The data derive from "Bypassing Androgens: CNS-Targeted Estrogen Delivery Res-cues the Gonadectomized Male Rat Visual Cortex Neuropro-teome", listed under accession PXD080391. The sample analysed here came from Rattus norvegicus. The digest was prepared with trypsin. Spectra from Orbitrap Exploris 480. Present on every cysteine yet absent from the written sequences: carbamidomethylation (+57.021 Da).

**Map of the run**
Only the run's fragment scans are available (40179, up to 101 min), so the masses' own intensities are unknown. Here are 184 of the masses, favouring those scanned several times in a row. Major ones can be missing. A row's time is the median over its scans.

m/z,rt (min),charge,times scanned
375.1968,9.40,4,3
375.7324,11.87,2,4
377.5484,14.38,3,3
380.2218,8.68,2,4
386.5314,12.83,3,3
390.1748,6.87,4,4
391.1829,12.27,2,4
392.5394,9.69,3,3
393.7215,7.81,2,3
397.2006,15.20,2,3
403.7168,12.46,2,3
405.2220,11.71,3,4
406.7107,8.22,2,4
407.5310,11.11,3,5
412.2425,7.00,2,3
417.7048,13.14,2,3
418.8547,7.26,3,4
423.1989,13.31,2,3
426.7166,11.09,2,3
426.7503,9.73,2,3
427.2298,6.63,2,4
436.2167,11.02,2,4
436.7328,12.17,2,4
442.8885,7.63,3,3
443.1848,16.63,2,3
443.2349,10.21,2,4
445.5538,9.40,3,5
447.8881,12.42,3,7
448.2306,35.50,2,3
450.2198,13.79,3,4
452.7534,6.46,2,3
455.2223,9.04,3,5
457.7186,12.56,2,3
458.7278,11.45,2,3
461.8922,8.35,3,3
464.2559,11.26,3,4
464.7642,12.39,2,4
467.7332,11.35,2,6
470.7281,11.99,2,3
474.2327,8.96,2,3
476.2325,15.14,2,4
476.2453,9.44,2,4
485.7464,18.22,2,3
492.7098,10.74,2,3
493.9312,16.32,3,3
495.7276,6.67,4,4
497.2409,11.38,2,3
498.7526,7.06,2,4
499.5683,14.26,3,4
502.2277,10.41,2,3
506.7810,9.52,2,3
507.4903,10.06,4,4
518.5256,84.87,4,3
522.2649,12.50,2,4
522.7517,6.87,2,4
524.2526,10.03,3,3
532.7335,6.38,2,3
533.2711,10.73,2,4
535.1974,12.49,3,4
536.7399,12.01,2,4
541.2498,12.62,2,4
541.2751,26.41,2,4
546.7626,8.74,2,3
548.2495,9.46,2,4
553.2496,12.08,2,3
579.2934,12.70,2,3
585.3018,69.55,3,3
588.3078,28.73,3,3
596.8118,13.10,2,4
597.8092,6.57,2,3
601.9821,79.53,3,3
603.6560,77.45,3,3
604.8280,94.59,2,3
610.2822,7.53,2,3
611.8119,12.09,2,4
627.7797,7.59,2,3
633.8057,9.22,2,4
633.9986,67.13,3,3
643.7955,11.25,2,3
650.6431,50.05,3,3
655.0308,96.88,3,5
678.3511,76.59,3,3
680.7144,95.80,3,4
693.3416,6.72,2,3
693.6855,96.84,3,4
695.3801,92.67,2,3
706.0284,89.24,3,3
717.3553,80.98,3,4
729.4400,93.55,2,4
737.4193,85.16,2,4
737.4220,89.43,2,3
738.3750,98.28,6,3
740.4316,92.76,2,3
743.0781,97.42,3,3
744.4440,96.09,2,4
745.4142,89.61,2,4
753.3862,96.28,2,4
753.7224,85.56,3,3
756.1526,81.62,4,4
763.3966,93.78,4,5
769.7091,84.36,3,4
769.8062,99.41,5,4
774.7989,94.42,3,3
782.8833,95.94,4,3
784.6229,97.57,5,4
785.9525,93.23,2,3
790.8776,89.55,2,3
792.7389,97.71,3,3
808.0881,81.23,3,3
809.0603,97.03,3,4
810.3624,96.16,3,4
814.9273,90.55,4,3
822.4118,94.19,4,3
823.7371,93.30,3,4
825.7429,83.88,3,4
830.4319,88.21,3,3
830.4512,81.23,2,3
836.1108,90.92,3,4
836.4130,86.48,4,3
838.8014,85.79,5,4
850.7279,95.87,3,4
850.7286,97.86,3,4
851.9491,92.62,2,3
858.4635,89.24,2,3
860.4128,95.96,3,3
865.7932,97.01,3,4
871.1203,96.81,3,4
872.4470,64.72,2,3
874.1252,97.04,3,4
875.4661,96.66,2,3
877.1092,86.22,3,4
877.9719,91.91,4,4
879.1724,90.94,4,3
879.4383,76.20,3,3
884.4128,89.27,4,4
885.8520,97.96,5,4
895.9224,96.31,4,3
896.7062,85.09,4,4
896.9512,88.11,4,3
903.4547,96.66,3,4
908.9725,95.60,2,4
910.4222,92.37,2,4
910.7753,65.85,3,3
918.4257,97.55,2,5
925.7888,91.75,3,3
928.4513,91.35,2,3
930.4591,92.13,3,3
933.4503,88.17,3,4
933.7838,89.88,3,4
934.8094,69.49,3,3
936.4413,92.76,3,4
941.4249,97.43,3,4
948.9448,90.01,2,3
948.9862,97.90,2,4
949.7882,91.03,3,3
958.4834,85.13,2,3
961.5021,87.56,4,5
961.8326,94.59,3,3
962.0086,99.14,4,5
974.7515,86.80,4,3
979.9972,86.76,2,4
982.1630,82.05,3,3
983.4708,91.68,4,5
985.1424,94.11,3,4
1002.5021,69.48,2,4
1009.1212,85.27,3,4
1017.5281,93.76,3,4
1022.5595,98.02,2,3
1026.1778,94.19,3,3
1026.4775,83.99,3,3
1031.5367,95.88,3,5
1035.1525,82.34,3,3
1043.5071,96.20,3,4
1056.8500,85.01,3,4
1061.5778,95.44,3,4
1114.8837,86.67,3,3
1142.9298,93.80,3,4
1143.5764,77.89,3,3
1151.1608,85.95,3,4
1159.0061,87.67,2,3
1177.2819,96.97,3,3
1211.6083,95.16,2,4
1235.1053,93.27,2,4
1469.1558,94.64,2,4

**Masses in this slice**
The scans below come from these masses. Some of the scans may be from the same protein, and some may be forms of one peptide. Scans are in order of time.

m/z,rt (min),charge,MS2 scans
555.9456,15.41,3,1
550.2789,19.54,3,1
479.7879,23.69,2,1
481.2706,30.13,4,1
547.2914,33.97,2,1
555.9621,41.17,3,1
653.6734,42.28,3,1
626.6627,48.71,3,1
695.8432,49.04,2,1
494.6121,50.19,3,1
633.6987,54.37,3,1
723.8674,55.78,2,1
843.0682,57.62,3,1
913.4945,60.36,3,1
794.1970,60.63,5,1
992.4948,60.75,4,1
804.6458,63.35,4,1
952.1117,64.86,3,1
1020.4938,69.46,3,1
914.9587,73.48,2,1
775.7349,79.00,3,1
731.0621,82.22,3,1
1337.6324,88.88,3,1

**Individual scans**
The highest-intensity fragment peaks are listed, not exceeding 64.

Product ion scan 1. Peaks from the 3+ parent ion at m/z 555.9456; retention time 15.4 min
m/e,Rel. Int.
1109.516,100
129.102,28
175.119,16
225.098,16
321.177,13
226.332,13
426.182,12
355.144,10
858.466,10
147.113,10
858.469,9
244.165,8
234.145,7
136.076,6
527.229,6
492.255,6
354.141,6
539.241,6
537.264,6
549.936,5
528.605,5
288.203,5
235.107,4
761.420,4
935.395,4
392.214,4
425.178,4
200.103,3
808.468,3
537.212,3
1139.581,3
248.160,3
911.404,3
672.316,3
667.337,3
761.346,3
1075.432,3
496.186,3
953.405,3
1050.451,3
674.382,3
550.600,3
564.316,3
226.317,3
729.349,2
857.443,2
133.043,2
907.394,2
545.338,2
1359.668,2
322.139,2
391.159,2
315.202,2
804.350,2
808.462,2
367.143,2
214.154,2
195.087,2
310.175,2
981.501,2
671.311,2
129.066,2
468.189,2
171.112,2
Marked peaks: y1 (175.119); y2 (288.203); y4 (545.338); y5 (674.382); y6 (761.420); y7 (858.469); y10 (1139.581); y12-CH4SO (1359.668); a2 (214.154); precursor-NH3^3 (549.936)
Peptide: QLM[+15.9949]HSGHPSEKEIR selected as M+1
Conf.: 0.85
From: Spectrin beta chain (Sptbn1, A6JQC5)

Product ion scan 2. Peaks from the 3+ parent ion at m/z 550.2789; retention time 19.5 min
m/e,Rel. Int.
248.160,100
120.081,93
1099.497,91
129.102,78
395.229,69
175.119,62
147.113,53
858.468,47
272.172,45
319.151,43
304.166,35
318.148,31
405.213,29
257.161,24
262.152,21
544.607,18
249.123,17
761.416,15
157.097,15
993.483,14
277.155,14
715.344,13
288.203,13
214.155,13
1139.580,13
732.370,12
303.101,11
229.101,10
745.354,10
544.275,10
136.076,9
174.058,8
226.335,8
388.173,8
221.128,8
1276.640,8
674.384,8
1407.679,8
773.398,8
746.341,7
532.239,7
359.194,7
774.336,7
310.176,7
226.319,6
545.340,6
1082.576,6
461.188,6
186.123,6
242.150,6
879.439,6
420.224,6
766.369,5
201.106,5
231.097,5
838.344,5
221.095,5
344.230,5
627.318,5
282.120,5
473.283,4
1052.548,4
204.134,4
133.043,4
Marked peaks: y1 (175.119); y2 (288.203); y4 (545.340); y5 (674.384); y6 (761.416); y7 (858.468); y9 (1052.548); y10 (1139.580); y11 (1276.640); y12 (1407.679); b2 (242.150); b7-NH3 (774.336); a2 (214.155); precursor-H2O^3 (544.275); precursor-NH3^3 (544.607)
Peptide: QLMHSGHPSEKEIR
Conf.: 0.99
From: Spectrin beta chain (Sptbn1, A6JQC5)

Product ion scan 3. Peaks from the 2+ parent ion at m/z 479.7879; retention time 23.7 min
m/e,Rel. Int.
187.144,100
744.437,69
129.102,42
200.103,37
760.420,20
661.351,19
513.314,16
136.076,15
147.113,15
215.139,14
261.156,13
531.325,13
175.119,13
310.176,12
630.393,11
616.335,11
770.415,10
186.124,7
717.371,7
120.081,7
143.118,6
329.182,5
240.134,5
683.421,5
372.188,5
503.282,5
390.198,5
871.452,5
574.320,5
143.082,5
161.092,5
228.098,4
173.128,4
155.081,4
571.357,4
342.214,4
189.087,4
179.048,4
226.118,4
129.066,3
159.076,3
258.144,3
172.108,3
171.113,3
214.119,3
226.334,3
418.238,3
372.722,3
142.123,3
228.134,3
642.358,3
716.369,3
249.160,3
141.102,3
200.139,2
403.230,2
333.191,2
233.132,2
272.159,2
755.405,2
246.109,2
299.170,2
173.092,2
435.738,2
Marked peaks: y1 (147.113); y3 (418.238); y4 (531.325); y5 (630.393); y6 (744.437); y6^2 (372.722); b2 (215.139); b3 (329.182); y1-H2O (129.102); y4-H2O (513.314); a2 (187.144); NV-CO internal (186.124); IN-CO internal (200.139); NV internal (214.119); IN internal (228.134)
Peptide: TINVIRDK
Conf.: 0.95
From: Thy-1 membrane glycoprotein (Thy1, P01830)
Looks chimeric with: AQVSALENK, charge 2, m/z 480.26; its peaks: b2 (200.103); y2 (261.156); b3 (299.170); y3 (390.198); y4 (503.282); y5 (574.320); y6 (661.351); y7 (760.420)

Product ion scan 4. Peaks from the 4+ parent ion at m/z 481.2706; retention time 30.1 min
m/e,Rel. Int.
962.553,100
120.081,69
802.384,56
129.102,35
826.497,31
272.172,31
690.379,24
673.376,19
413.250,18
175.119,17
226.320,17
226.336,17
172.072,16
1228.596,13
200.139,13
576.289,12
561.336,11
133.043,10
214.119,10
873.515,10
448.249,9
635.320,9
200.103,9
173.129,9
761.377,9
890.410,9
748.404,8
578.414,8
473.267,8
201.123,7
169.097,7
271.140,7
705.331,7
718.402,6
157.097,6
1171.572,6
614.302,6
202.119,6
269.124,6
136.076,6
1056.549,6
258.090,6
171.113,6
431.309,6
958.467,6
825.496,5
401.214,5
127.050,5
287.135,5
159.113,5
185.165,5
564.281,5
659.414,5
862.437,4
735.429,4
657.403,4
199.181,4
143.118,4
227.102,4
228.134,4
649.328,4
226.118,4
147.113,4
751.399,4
Marked peaks: y1 (175.119); y4 (576.289); y5 (705.331); y6 (802.384); y8 (958.467); b2^2 (129.102); imm Y (136.076)
Peptide: KKHVLSGTLGVPEHTYR
Conf.: 0.90
From: Thy-1 membrane glycoprotein (Thy1, P01830)

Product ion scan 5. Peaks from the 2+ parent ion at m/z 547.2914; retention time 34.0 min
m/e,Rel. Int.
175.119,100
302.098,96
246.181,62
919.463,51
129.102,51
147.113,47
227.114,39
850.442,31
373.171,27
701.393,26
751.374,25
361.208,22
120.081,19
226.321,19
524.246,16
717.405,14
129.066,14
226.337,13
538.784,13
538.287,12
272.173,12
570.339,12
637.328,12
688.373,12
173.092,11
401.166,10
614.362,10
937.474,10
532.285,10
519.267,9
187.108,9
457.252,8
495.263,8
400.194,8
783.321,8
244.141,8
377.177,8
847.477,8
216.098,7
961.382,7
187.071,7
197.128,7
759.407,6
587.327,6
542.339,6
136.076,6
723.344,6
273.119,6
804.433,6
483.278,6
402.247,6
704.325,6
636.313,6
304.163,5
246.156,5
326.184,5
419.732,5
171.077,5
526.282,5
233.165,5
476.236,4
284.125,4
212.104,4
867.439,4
Marked peaks: y1 (175.119); y3 (377.177); y4 (524.246); y5 (637.328); y6 (751.374); y7 (850.442); b2 (244.141); b4 (457.252); b5 (570.339); b6 (717.405); b7 (804.433); b8 (919.463); y2-NH3 (273.119); y8-NH3^2 (495.263); b2-NH3 (227.114); b3-NH3 (326.184); a5 (542.339); precursor-H2O^2 (538.287); precursor-NH3^2 (538.784); imm F (120.081)
Peptide: SRVNLFSDR
Conf.: 0.99
From: Thy-1 membrane glycoprotein (Thy1, P01830)

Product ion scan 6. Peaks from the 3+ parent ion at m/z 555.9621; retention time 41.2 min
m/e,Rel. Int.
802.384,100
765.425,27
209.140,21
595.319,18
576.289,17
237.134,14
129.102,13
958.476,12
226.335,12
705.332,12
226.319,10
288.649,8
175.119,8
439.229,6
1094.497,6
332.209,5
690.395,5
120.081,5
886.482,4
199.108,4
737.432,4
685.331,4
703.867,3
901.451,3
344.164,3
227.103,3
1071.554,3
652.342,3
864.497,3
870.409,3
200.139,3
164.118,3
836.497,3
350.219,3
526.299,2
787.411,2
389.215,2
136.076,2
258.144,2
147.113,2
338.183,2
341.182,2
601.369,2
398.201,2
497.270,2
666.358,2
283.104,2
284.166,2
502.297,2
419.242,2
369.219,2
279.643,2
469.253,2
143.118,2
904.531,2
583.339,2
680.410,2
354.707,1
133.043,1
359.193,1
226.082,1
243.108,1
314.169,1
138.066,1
Compared with scan 4, this peptide measures about 256.19 Da lighter. Recurring here: that scan's y1, y4, y5, y6 and y8.
Marked peaks: y1 (175.119); y2 (338.183); y3 (439.229); y4 (576.289); y4^2 (288.649); y5 (705.332); y6 (802.384); y7 (901.451); y8 (958.476); y9 (1071.554); b2 (237.134); b3 (350.219); b6 (595.319); b7^2 (354.707); b8 (765.425); b9 (864.497); y4-H2O^2 (279.643); y5-H2O^2 (344.164); b3-H2O (332.209); b4-H2O (419.242); b7-H2O (690.395); a2 (209.140); a8 (737.432); a9 (836.497); PE-CO internal (199.108); PE internal (227.103); LSG internal (258.144); LSGT internal (359.193); imm Y (136.076)
Peptide: HVLSGTLGVPEHTYR
Conf.: 0.99
From: Thy-1 membrane glycoprotein (Thy1, P01830)
Looks chimeric with: VCGDSDKGFVVINQK, charge 3, m/z 555.95; its peaks: y1 (147.113); y3 (389.215); y4 (502.297); y5 (601.369); y8 (904.531)

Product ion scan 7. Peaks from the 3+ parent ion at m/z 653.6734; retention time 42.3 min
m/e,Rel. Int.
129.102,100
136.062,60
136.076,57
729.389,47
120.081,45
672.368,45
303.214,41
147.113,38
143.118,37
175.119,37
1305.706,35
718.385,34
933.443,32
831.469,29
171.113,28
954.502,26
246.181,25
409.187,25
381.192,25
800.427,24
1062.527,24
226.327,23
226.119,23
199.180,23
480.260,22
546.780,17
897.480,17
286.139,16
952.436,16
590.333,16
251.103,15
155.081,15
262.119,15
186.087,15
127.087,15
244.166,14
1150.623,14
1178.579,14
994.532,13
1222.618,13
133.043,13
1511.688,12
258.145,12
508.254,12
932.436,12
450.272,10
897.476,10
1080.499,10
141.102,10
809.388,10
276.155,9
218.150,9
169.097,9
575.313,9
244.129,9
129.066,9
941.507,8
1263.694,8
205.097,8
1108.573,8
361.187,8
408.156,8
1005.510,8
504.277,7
Marked peaks: y1 (175.119); y4 (504.277); y5 (575.313); y6 (672.368); y7 (729.389); y8 (800.427); y9 (897.480); y10 (954.502); y12 (1150.623); b2 (186.087); b8 (809.388); b10 (1005.510); b11 (1062.527); y4-NH3^2 (244.129); GPA internal (226.119)
Peptide: GQGTLQHSPVGPAGPASIER
Conf.: 0.99
From: Cleavage stimulation factor subunit 2 (Cstf2, A0A8J8XR33)
Looks chimeric with: VADYCENNYIQATDKR, charge 3, m/z 653.97; its peaks: b2 (171.113); b3 (286.139); y2 (303.214); y6 (718.385); y7 (831.469); y8 (994.532); y9 (1108.573); y10 (1222.618); y12 (1511.688)

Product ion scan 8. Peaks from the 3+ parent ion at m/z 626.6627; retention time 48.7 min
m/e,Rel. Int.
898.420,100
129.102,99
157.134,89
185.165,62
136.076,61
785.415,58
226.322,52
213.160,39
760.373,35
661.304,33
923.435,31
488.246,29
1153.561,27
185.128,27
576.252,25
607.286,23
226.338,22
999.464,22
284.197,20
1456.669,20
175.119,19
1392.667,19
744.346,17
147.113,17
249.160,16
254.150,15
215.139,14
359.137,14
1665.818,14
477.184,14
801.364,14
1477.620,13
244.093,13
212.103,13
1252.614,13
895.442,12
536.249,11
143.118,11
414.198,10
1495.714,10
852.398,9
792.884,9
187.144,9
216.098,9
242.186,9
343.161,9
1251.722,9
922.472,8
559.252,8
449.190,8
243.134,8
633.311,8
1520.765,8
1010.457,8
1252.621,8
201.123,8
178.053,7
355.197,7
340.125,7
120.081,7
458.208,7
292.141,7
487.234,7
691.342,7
Marked peaks: y1 (175.119); y4 (488.246); y7 (785.415); y8 (922.472); y11 (1153.561); y12 (1252.621); y13^2 (691.342); y14 (1495.714); y16 (1665.818); b2 (213.160); b3 (284.197); a2 (185.165); VNE internal (343.161); AVNE internal (414.198)
Peptide: VIAVNEVGSSHPSLPSER
Conf.: 0.99
From: Neurofascin (Nfasc, P97685)

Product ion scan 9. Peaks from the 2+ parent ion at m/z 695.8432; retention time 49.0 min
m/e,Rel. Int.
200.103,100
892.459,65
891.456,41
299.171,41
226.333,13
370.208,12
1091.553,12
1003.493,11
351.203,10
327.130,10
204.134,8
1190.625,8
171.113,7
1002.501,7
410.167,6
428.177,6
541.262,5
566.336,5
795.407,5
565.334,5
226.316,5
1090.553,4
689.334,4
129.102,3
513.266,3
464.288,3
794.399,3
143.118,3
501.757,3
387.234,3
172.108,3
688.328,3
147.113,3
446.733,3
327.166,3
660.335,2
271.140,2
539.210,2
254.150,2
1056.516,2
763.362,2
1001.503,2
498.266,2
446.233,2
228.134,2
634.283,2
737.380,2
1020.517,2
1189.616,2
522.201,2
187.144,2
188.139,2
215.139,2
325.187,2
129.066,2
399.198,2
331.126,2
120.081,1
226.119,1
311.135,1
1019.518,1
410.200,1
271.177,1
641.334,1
Marked peaks: y1 (147.113); y2 (204.134); y3 (351.203); y4 (464.288); y5 (565.334); y7 (737.380); y8 (794.399); y9 (891.456); y9^2 (446.233); y10 (1019.518); y11 (1090.553); y12 (1189.616); y1-H2O (129.102); y10-H2O (1001.503); VAQ internal (299.171); PGGD internal (327.130); GGDT internal (331.126); PGGDT internal (428.177); PGGDTI internal (541.262); imm F (120.081); y9^2+i (446.733); y5+i (566.336); y8+i (795.407); y9+i (892.459); y10-H2O+i (1002.501); y10+i (1020.517); y11+i (1091.553); y12+i (1190.625)
Peptide: AEVAQPGGDTIFGK selected as M+1
Conf.: 0.40
Other candidates: AEVAQ[+0.9840]PGGDTIFGK, 0.05
Either deamidation, or the instrument picked a heavier isotope.
From: Adenosine 5'-monophosphoramidase HINT1 (Hint1, P62959) (or a close relative), if the peptide is right

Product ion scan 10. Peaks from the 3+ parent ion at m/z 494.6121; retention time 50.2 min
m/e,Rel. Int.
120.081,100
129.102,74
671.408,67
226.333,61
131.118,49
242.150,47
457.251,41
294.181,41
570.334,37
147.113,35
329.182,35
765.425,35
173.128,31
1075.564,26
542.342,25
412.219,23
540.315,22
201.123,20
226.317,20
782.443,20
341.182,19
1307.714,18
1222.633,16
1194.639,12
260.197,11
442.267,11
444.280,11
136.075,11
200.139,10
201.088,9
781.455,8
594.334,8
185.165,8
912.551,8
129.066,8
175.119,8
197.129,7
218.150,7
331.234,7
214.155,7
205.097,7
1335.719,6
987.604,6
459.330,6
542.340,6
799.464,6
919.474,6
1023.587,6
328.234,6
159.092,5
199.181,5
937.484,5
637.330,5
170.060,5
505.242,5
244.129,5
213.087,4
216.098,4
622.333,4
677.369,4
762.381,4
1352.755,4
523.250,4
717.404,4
Compared with scan 5, this peptide measures about 388.25 Da heavier. The peaks in common include that scan's b4, b5 and b6. Shifted by that mass: that scan's y3 to 765.425 (y6 here).
Marked peaks: y1 (147.113); y2 (260.197); y6 (765.425); b4 (457.251); b5 (570.334); b6 (717.404); b9 (1075.564); b10 (1222.633); b11 (1335.719); y1-H2O (129.102); a5 (542.342); a10 (1194.639); a11 (1307.714); imm F (120.081)
Peptide: SRVNLFSDRFIK
Conf.: 0.99
From: Thy-1 membrane glycoprotein (Thy1, P01830)
Looks chimeric with: LQSLQLQPDKAKL, charge 3, m/z 494.63; its peaks: b2 (242.150); b3 (329.182); y3 (331.234); b4 (442.267); y4 (459.330); y6 (671.408); y7 (799.464); y8 (912.551)

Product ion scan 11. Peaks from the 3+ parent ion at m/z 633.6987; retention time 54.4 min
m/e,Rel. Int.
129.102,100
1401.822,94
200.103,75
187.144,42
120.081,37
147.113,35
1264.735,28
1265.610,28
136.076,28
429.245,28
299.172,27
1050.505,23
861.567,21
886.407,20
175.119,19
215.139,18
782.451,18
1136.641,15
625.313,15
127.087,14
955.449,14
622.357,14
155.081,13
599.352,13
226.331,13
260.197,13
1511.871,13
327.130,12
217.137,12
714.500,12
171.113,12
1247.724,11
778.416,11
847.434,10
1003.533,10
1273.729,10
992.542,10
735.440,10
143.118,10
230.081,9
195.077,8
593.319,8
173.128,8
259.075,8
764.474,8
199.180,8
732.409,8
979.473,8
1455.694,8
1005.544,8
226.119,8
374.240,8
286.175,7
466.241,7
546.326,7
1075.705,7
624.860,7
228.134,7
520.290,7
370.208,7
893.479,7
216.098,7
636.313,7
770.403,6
Marked peaks: y1 (147.113); y6 (714.500); y7 (861.567); y9 (1075.705); y13 (1401.822); b2 (200.103); b3 (299.172); b4 (370.208); y1-H2O (129.102); y14-H2O (1511.871); PGGD internal (327.130); imm F (120.081)
Peptide: AQVAQPGGDTIFGKIIRK
Conf.: 0.98
From: Adenosine 5'-monophosphoramidase HINT1 (Hint1, P62959)

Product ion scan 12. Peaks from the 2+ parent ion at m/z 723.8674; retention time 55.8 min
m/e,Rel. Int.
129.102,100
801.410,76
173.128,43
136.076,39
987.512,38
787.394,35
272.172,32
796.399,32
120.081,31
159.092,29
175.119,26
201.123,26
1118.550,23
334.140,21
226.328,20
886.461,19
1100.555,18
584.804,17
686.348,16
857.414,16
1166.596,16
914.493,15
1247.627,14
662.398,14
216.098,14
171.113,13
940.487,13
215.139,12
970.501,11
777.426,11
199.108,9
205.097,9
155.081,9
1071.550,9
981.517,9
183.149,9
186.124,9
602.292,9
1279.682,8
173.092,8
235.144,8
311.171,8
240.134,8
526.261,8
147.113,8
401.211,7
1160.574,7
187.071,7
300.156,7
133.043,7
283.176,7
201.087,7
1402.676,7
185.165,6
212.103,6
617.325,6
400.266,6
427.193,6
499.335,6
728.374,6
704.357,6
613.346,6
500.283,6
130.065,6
Marked peaks: y1 (175.119); y2 (272.172); y3 (401.211); y4 (500.283); y6 (686.348); y7 (787.394); y8 (886.461); y9 (987.512); y10 (1118.550); b3 (216.098); b4-H2O (311.171)
Peptide: GGTLMTVTGEVEPR
Conf.: 0.99
From: Cleavage stimulation factor subunit 2 (Cstf2, A0A8J8XR33)
Looks chimeric with: EAQKYPNAELAWCQEEHKNQGYYDYVKPR, charge 5, m/z 723.74; its peaks: b2 (201.087); y3 (400.266); y4 (499.335); y5 (662.398); y6 (777.426); y7 (940.487); y9 (1160.574); y11 (1402.676)

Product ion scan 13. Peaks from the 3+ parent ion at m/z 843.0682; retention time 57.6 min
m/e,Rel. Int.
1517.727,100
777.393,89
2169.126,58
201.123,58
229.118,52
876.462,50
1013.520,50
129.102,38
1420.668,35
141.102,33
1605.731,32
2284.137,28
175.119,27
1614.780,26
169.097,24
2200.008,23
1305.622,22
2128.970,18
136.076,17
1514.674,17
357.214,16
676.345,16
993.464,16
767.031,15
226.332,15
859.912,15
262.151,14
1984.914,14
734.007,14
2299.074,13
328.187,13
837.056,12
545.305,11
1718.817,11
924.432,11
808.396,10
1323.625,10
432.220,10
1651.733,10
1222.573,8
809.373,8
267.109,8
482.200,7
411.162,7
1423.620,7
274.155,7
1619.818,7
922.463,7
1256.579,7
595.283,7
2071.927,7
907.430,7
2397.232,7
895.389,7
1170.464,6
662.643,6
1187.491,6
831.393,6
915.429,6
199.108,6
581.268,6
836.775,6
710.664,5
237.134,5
Marked peaks: y1 (175.119); y3 (432.220); y4 (545.305); y5 (676.345); y6 (777.393); y7 (876.462); y8 (1013.520); y10 (1305.622); y13 (1605.731); y14 (1718.817); y14^2 (859.912); y15^2 (924.432); y16 (1984.914); y18 (2128.970); y19 (2200.008); y19^3 (734.007); y20 (2299.074); y20^3 (767.031); b2 (229.118); b3 (328.187); b8 (809.373); b9 (922.463); b12 (1222.573); b14 (1514.674); b15 (1651.733); y15-H2O^2 (915.429); a2 (201.123); HV internal (237.134); HE internal (267.109); GSHE internal (411.162); imm Y (136.076)
Peptide: EVVAGSHELGQDYEHVTMLQER
Conf.: 0.98
From: Spectrin beta chain (Sptbn1, A6JQC5)

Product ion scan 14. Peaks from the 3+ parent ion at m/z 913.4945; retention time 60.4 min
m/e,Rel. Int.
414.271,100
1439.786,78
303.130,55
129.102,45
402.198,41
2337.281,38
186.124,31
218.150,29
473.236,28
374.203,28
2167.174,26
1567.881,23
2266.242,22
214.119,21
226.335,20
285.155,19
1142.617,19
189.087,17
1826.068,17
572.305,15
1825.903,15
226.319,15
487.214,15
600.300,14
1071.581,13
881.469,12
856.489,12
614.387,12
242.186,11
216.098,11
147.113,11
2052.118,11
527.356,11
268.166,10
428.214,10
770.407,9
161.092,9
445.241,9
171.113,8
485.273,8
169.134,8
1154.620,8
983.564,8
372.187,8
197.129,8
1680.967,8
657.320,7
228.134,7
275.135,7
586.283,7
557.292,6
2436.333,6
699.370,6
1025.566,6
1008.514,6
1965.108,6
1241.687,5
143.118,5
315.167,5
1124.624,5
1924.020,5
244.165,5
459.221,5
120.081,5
Marked peaks: y1 (147.113); y2 (218.150); y4 (414.271); y5 (527.356); y6 (614.387); y8 (856.489); y10 (1071.581); y11 (1142.617); y12 (1241.687); y14 (1439.786); y15 (1567.881); y16 (1680.967); y20 (1965.108); y22 (2167.174); y23 (2266.242); y24 (2337.281); y25 (2436.333); b2 (189.087); b3 (303.130); b4 (402.198); b5 (473.236); b6 (572.305); y1-H2O (129.102); a2 (161.092); a3 (275.135); a4 (374.203); a5 (445.241); VA-CO internal (143.118); PV-CO internal (169.134); VA internal (171.113); NV-CO internal (186.124); PV internal (197.129); NV internal (214.119); TN internal (216.098); GGL internal (228.134); LK internal (242.186); PVA internal (268.166); NVA internal (285.155); TNV internal (315.167)
Peptide: STNVAVDSGGGLLKPTVASQNQSLPVAK
Conf.: 0.99
From: Phosphatidylinositol-binding clathrin assembly protein (Picalm, O55012)

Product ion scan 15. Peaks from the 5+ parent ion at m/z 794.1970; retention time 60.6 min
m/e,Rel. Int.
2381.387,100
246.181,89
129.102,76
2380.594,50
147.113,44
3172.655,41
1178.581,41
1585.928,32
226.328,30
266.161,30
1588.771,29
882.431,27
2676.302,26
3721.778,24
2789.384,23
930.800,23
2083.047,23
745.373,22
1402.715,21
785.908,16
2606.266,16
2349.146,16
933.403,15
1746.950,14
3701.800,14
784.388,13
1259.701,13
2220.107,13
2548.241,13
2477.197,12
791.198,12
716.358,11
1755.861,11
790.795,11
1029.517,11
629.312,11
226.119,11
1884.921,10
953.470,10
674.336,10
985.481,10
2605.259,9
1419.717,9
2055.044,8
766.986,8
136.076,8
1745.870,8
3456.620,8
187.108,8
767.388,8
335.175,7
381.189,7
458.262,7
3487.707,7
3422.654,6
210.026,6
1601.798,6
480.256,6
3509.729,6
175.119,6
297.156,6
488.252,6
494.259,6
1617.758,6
Marked peaks: y1 (147.113); y2 (246.181); y4 (458.262); y6 (674.336); y7 (745.373); y8 (882.431); y9 (953.470); y11 (1178.581); y14 (1419.717); y18 (1884.921); y32 (3487.707); y34 (3701.800); b2 (266.161); b3 (381.189); b4 (480.256); b17^2 (985.481); b18 (2083.047); b19 (2220.107); b20 (2349.146); b21 (2477.197); b22 (2548.241); b23 (2605.259); b24 (2676.302); b25 (2789.384); b31 (3422.654); b32 (3509.729); b34 (3721.778); y1-H2O (129.102); y16-NH3 (1601.798); a18 (2055.044); precursor-NH3^5 (790.795); PQ internal (226.119); PQA internal (297.156); imm Y (136.076); b23+i (2606.266)
Peptide: HKDVAEEISNYRPTIDTLHEQAGALPQAHAESPDVK
Conf.: 0.99
From: Spectrin beta chain (Sptbn1, A6JQC5)

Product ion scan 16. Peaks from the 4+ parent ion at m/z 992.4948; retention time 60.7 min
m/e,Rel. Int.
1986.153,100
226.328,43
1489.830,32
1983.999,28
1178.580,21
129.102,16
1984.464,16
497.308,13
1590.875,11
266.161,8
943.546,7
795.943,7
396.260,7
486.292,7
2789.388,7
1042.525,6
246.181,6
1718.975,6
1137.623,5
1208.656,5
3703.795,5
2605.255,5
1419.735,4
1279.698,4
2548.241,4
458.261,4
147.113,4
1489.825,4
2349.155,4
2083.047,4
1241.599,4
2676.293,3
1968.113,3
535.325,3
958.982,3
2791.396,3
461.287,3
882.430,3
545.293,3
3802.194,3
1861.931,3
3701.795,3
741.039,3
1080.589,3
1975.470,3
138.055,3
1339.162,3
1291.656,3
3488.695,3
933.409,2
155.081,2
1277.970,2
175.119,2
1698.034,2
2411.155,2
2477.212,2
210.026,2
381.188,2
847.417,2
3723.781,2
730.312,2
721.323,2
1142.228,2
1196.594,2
Same neutral mass as scan 15, at another charge and at about the same time. Shared peaks include that scan's b25, y1, y2, y4, y8, y11, y14 and y34.
Marked peaks: y1 (147.113); y2 (246.181); y4 (458.261); y5 (545.293); y8 (882.430); y11 (1178.580); y12 (1291.656); y14 (1419.735); y34 (3701.795); b2 (266.161); b3 (381.188); b18 (2083.047); b20 (2349.155); b21 (2477.212); b22 (2548.241); b23 (2605.255); b24 (2676.293); b25 (2789.388); y1-H2O (129.102); b34-H2O (3703.795)
Peptide: HKDVAEEISNYRPTIDTLHEQAGALPQAHAESPDVK
Conf.: 0.90
From: Spectrin beta chain (Sptbn1, A6JQC5)

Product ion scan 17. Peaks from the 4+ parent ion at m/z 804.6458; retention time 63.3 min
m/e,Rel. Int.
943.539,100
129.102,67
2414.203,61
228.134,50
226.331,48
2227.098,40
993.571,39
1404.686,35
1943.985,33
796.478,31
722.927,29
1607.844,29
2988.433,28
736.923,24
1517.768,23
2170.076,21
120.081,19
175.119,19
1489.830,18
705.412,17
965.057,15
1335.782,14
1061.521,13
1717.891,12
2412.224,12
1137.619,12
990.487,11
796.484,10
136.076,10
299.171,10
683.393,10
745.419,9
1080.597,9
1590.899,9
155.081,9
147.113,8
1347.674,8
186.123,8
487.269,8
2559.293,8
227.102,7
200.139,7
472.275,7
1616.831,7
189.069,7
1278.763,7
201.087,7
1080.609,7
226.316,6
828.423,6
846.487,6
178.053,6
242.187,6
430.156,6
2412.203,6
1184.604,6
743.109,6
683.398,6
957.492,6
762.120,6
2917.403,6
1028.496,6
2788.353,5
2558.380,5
Marked peaks: y1 (175.119); y6 (683.393); y7 (796.478); y11 (1184.604); y12 (1347.674); y13 (1404.686); y14 (1517.768); y15 (1616.831); y16 (1717.891); y18 (1943.985); y20 (2170.076); y21 (2227.098); y23 (2412.224); y24 (2559.293); y26 (2788.353); y27 (2917.403); y28 (2988.433); b2 (228.134); b3 (299.171); a2 (200.139); AEND internal (430.156); imm F (120.081); imm Y (136.076)
Peptide: VQAENDFGKGPEPETVIGYSGEDLPSAPRR
Conf.: 0.99
From: Neurofascin (Nfasc, P97685)

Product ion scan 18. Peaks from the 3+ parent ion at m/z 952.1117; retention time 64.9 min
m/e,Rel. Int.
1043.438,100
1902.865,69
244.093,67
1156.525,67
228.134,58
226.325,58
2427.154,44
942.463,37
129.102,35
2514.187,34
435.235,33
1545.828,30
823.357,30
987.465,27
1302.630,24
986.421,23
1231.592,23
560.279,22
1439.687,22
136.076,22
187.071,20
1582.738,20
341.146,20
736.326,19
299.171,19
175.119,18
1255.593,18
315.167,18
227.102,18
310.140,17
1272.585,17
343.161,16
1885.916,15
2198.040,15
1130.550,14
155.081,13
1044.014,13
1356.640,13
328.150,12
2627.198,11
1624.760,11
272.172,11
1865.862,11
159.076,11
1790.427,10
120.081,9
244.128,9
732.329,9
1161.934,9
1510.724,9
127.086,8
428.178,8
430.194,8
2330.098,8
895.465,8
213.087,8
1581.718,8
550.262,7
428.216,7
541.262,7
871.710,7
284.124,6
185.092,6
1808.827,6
Marked peaks: y1 (175.119); y2 (272.172); y3 (435.235); y4 (550.262); y6 (736.326); y7 (823.357); y8 (986.421); y9 (1043.438); y10 (1156.525); y11 (1255.593); y12 (1356.640); y14 (1582.738); y16 (1808.827); y17 (1865.862); y20 (2198.040); y24 (2627.198); b2 (228.134); b3 (299.171); b4 (428.216); b12 (1272.585); b15-H2O (1581.718); GP-CO internal (127.086); GP internal (155.081); GE-CO internal (159.076); GE internal (187.071); PE internal (227.102); EN internal (244.093); GPE internal (284.124); PET-H2O internal (310.140); PET internal (328.150); imm F (120.081); imm Y (136.076)
Peptide: VQAENDFGKGPEPETVIGYSGEDYPR
Conf.: 0.99
From: a variant or close relative of Neurofascin (Nfasc, P97685)

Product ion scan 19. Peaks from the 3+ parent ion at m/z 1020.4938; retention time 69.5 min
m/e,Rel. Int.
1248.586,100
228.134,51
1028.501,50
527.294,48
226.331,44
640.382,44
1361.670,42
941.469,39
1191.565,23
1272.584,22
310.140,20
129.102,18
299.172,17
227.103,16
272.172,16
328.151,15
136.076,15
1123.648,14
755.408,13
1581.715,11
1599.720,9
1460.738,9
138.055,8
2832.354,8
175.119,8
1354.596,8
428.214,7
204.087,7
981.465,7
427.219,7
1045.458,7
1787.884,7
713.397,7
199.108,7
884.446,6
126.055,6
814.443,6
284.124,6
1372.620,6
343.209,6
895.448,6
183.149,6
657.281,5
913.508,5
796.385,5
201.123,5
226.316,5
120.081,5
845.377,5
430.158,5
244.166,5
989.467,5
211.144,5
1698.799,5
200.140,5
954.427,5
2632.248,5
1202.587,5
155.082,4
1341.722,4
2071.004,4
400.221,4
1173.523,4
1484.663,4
Against scan 17, the neutral mass is about 156.09 Da lighter. Recurring here: scan 17's b2, b3 and y1. Moved by the same mass: that scan's y6 to 527.294 (y5 here), y7 to 640.382 (y6 here), y11 to 1028.501 (y10 here), y12 to 1191.565 (y11 here), y13 to 1248.586 (y12 here).
Marked peaks: y1 (175.119); y2 (272.172); y3 (343.209); y5 (527.294); y6 (640.382); y7 (755.408); y8 (884.446); y9 (941.469); y10 (1028.501); y11 (1191.565); y12 (1248.586); y13 (1361.670); y14 (1460.738); y17 (1787.884); y20 (2071.004); y25 (2632.248); y27 (2832.354); b2 (228.134); b3 (299.172); b4 (428.214); b6 (657.281); b9 (989.467); b12 (1272.584); b15 (1599.720); b16 (1698.799); b15-H2O (1581.715); a2 (200.140); a4 (400.221); GP internal (155.082); LP-CO internal (183.149); PE-CO internal (199.108); TV internal (201.123); LP internal (211.144); PE internal (227.103); GPE internal (284.124); PET-H2O internal (310.140); PET internal (328.151); PETV internal (427.219); AEND internal (430.158); imm F (120.081); imm Y (136.076)
Peptide: VQAENDFGKGPEPETVIGYSGEDLPSAPR
Conf.: 0.99
From: Neurofascin (Nfasc, P97685)

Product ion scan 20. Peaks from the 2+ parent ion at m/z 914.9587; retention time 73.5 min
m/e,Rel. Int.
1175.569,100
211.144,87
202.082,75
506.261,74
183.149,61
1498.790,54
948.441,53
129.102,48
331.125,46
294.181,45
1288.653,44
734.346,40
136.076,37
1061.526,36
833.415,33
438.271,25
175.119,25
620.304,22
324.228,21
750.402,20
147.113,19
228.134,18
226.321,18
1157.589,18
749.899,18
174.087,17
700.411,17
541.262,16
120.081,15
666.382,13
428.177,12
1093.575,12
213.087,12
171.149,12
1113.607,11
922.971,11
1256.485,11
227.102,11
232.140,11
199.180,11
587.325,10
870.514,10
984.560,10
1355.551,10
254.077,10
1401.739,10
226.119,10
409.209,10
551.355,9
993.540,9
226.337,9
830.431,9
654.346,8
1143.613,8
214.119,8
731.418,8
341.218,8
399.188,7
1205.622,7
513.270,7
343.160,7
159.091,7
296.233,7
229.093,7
Marked peaks: y1 (147.113); y2 (294.181); y3 (409.209); y4 (506.261); y5 (620.304); y6 (734.346); y7 (833.415); y8 (948.441); y9 (1061.526); y10 (1175.569); y11 (1288.653); y12 (1401.739); y13 (1498.790); y13^2 (749.899); b2 (202.082); b3 (331.125); b4 (428.177); b5 (541.262); b6 (654.346); y1-H2O (129.102); a2 (174.087); a5 (513.270); PL-CO internal (183.149); PL internal (211.144); PD internal (213.087); VN internal (214.119); EP internal (227.102); IN internal (228.134); NN internal (229.093); PLI internal (324.228); LIN internal (341.218); NLD internal (343.160); PLIN internal (438.271); PLINL internal (551.355); PLINLD internal (666.382); imm F (120.081); y13^2+i (750.402)
Peptide: NSEPLINLDVNNPDFK
Conf.: 0.99
From: RNA transcription, translation and transport factor protein (Rtraf, Q6QI16)
Looks chimeric with: VVNDDCTHEADVYIENGIIQQVGR, charge 3, m/z 915.44; its peaks: y1 (175.119); y2 (232.140); y5 (587.325); y6 (700.411); y8 (870.514); y9 (984.560); y10 (1113.607); b11 (1256.485); b12 (1355.551)

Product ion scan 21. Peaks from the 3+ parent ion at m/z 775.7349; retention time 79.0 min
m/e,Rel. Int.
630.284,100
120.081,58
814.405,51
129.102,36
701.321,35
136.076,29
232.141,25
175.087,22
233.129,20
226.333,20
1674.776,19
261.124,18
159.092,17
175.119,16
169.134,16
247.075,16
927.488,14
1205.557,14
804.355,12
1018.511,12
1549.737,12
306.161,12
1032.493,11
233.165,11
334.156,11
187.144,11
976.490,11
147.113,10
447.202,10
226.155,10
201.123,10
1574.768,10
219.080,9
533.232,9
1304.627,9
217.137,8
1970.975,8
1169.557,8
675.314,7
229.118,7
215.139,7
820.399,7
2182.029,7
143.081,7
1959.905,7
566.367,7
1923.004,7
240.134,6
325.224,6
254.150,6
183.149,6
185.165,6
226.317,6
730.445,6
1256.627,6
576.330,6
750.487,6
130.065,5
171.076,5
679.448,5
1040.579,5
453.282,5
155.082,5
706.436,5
Marked peaks: y1 (175.119); y2 (232.141); y5 (533.232); y6 (630.284); y7 (701.321); y8 (814.405); y9 (927.488); y10 (1040.579); y17 (1923.004); b2 (143.081); b3 (240.134); PYW internal (447.202); PKNL internal (453.282); PKNLI internal (566.367); PYWLD internal (675.314); PKNLIL internal (679.448); PYWLDE internal (804.355); imm Y (136.076); imm W (159.092)
Peptide: AAPYWLDEPKNLILAPGEDGR
Conf.: 0.99
From: Neurofascin (Nfasc, P97685)

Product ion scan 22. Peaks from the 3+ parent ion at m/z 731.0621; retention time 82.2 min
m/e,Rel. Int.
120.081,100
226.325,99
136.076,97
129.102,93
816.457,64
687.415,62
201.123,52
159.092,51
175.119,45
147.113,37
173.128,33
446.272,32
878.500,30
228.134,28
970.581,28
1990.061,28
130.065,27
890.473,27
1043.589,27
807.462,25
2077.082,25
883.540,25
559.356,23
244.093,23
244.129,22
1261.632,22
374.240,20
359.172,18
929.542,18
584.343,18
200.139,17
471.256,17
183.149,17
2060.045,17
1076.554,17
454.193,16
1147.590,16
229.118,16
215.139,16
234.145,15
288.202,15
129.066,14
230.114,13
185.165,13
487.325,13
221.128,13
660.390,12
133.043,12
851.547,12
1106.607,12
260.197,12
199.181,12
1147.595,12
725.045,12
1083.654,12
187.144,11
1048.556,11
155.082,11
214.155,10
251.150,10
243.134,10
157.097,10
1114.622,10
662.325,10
Marked peaks: y1 (175.119); y2 (288.202); y4 (446.272); y5 (559.356); y6 (687.415); y7 (816.457); y8 (929.542); y9 (1043.589); y10 (1114.622); y16 (1990.061); y17 (2077.082); b2 (201.123); b7 (890.473); b8 (1076.554); b9 (1147.590); b10 (1261.632); y17-NH3 (2060.045); a2 (173.128); a8 (1048.556); precursor-NH3^3 (725.045); NL-CO internal (200.139); LE-CO internal (215.139); NL internal (228.134); LE internal (243.134); imm Y (136.076); imm W (159.092)
Peptide: ISYIREQWANLEQLSAIR selected as M+1
Conf.: 0.99
From: Spectrin beta chain (Sptbn1, A6JQC5)

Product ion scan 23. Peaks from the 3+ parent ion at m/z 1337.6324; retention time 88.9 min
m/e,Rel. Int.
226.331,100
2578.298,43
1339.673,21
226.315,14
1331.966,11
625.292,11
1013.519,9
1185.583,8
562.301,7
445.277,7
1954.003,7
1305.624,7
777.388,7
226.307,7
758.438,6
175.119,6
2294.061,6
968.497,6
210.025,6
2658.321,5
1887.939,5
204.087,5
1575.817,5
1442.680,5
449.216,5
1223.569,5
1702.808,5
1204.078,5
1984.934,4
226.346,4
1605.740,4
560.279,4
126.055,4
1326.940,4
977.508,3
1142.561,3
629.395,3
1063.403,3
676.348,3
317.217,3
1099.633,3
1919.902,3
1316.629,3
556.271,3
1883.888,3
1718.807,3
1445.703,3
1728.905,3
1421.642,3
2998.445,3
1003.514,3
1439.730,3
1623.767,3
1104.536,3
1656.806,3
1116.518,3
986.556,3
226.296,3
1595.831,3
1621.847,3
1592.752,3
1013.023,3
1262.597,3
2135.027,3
Compared with scan 13, this peptide measures about 1483.69 Da heavier. The peaks in common include that scan's y1, y5, y6, y8, y10, y13, y14 and y16.
Marked peaks: y1 (175.119); y5 (676.348); y6 (777.388); y8 (1013.519); y9 (1142.561); y10 (1305.624); y13 (1605.740); y14 (1718.807); y16 (1984.934); b22-NH3^2 (1223.569); precursor-NH3^3 (1331.966)
Peptide: EVDDLEQWIAEREVVAGSHELGQDYEHVTMLQER
Conf.: 0.90
From: Spectrin beta chain (Sptbn1, A6JQC5)

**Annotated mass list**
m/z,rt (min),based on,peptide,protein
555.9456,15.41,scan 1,QLM[+15.9949]HSGHPSEKEIR selected as M+1,Sptbn1
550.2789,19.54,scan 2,QLMHSGHPSEKEIR,Sptbn1
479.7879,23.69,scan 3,TINVIRDK,Thy1
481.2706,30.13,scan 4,KKHVLSGTLGVPEHTYR,Thy1
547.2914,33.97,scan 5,SRVNLFSDR,Thy1
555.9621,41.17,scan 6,HVLSGTLGVPEHTYR,Thy1
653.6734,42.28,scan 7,GQGTLQHSPVGPAGPASIER,Cstf2
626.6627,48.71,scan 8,VIAVNEVGSSHPSLPSER,Nfasc
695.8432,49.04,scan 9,AEVAQPGGDTIFGK selected as M+1 (only a guess),"Hint1 (or a close relative), if the peptide is right"
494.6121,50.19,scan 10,SRVNLFSDRFIK,Thy1
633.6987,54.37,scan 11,AQVAQPGGDTIFGKIIRK,Hint1
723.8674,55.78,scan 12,GGTLMTVTGEVEPR,Cstf2
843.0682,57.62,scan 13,EVVAGSHELGQDYEHVTMLQER,Sptbn1
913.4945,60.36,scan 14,STNVAVDSGGGLLKPTVASQNQSLPVAK,Picalm
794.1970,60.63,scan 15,HKDVAEEISNYRPTIDTLHEQAGALPQAHAESPDVK,Sptbn1
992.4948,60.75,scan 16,HKDVAEEISNYRPTIDTLHEQAGALPQAHAESPDVK,Sptbn1
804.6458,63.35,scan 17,VQAENDFGKGPEPETVIGYSGEDLPSAPRR,Nfasc
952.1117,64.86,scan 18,VQAENDFGKGPEPETVIGYSGEDYPR,a variant or close relative of Nfasc
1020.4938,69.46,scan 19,VQAENDFGKGPEPETVIGYSGEDLPSAPR,Nfasc
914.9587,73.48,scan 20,NSEPLINLDVNNPDFK,Rtraf
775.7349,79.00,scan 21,AAPYWLDEPKNLILAPGEDGR,Nfasc
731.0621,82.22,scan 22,ISYIREQWANLEQLSAIR selected as M+1,Sptbn1
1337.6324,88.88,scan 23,EVDDLEQWIAEREVVAGSHELGQDYEHVTMLQER,Sptbn1

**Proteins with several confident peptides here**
- Scans 1, 2, 13, 15, 16, 22 and 23: 5 peptides of Spectrin beta chain (Sptbn1, A6JQC5). These scans cover residues 719-736, 786-821, 914-927 and 1706-1739 of its 2363 residues.
- Scans 3, 4, 5, 6 and 10: 5 peptides of Thy-1 membrane glycoprotein (Thy1, P01830). These scans cover residues 59-87 and 119-126 of its 161 residues.
- Scans 7 and 12: 2 peptides of Cleavage stimulation factor subunit 2 (Cstf2, A0A8J8XR33). These scans cover residues 295-314 and 380-393 of its 624 residues.
- Scans 8, 17, 18, 19 and 21: 5 peptides of Neurofascin (Nfasc, P97685) or of its close relatives.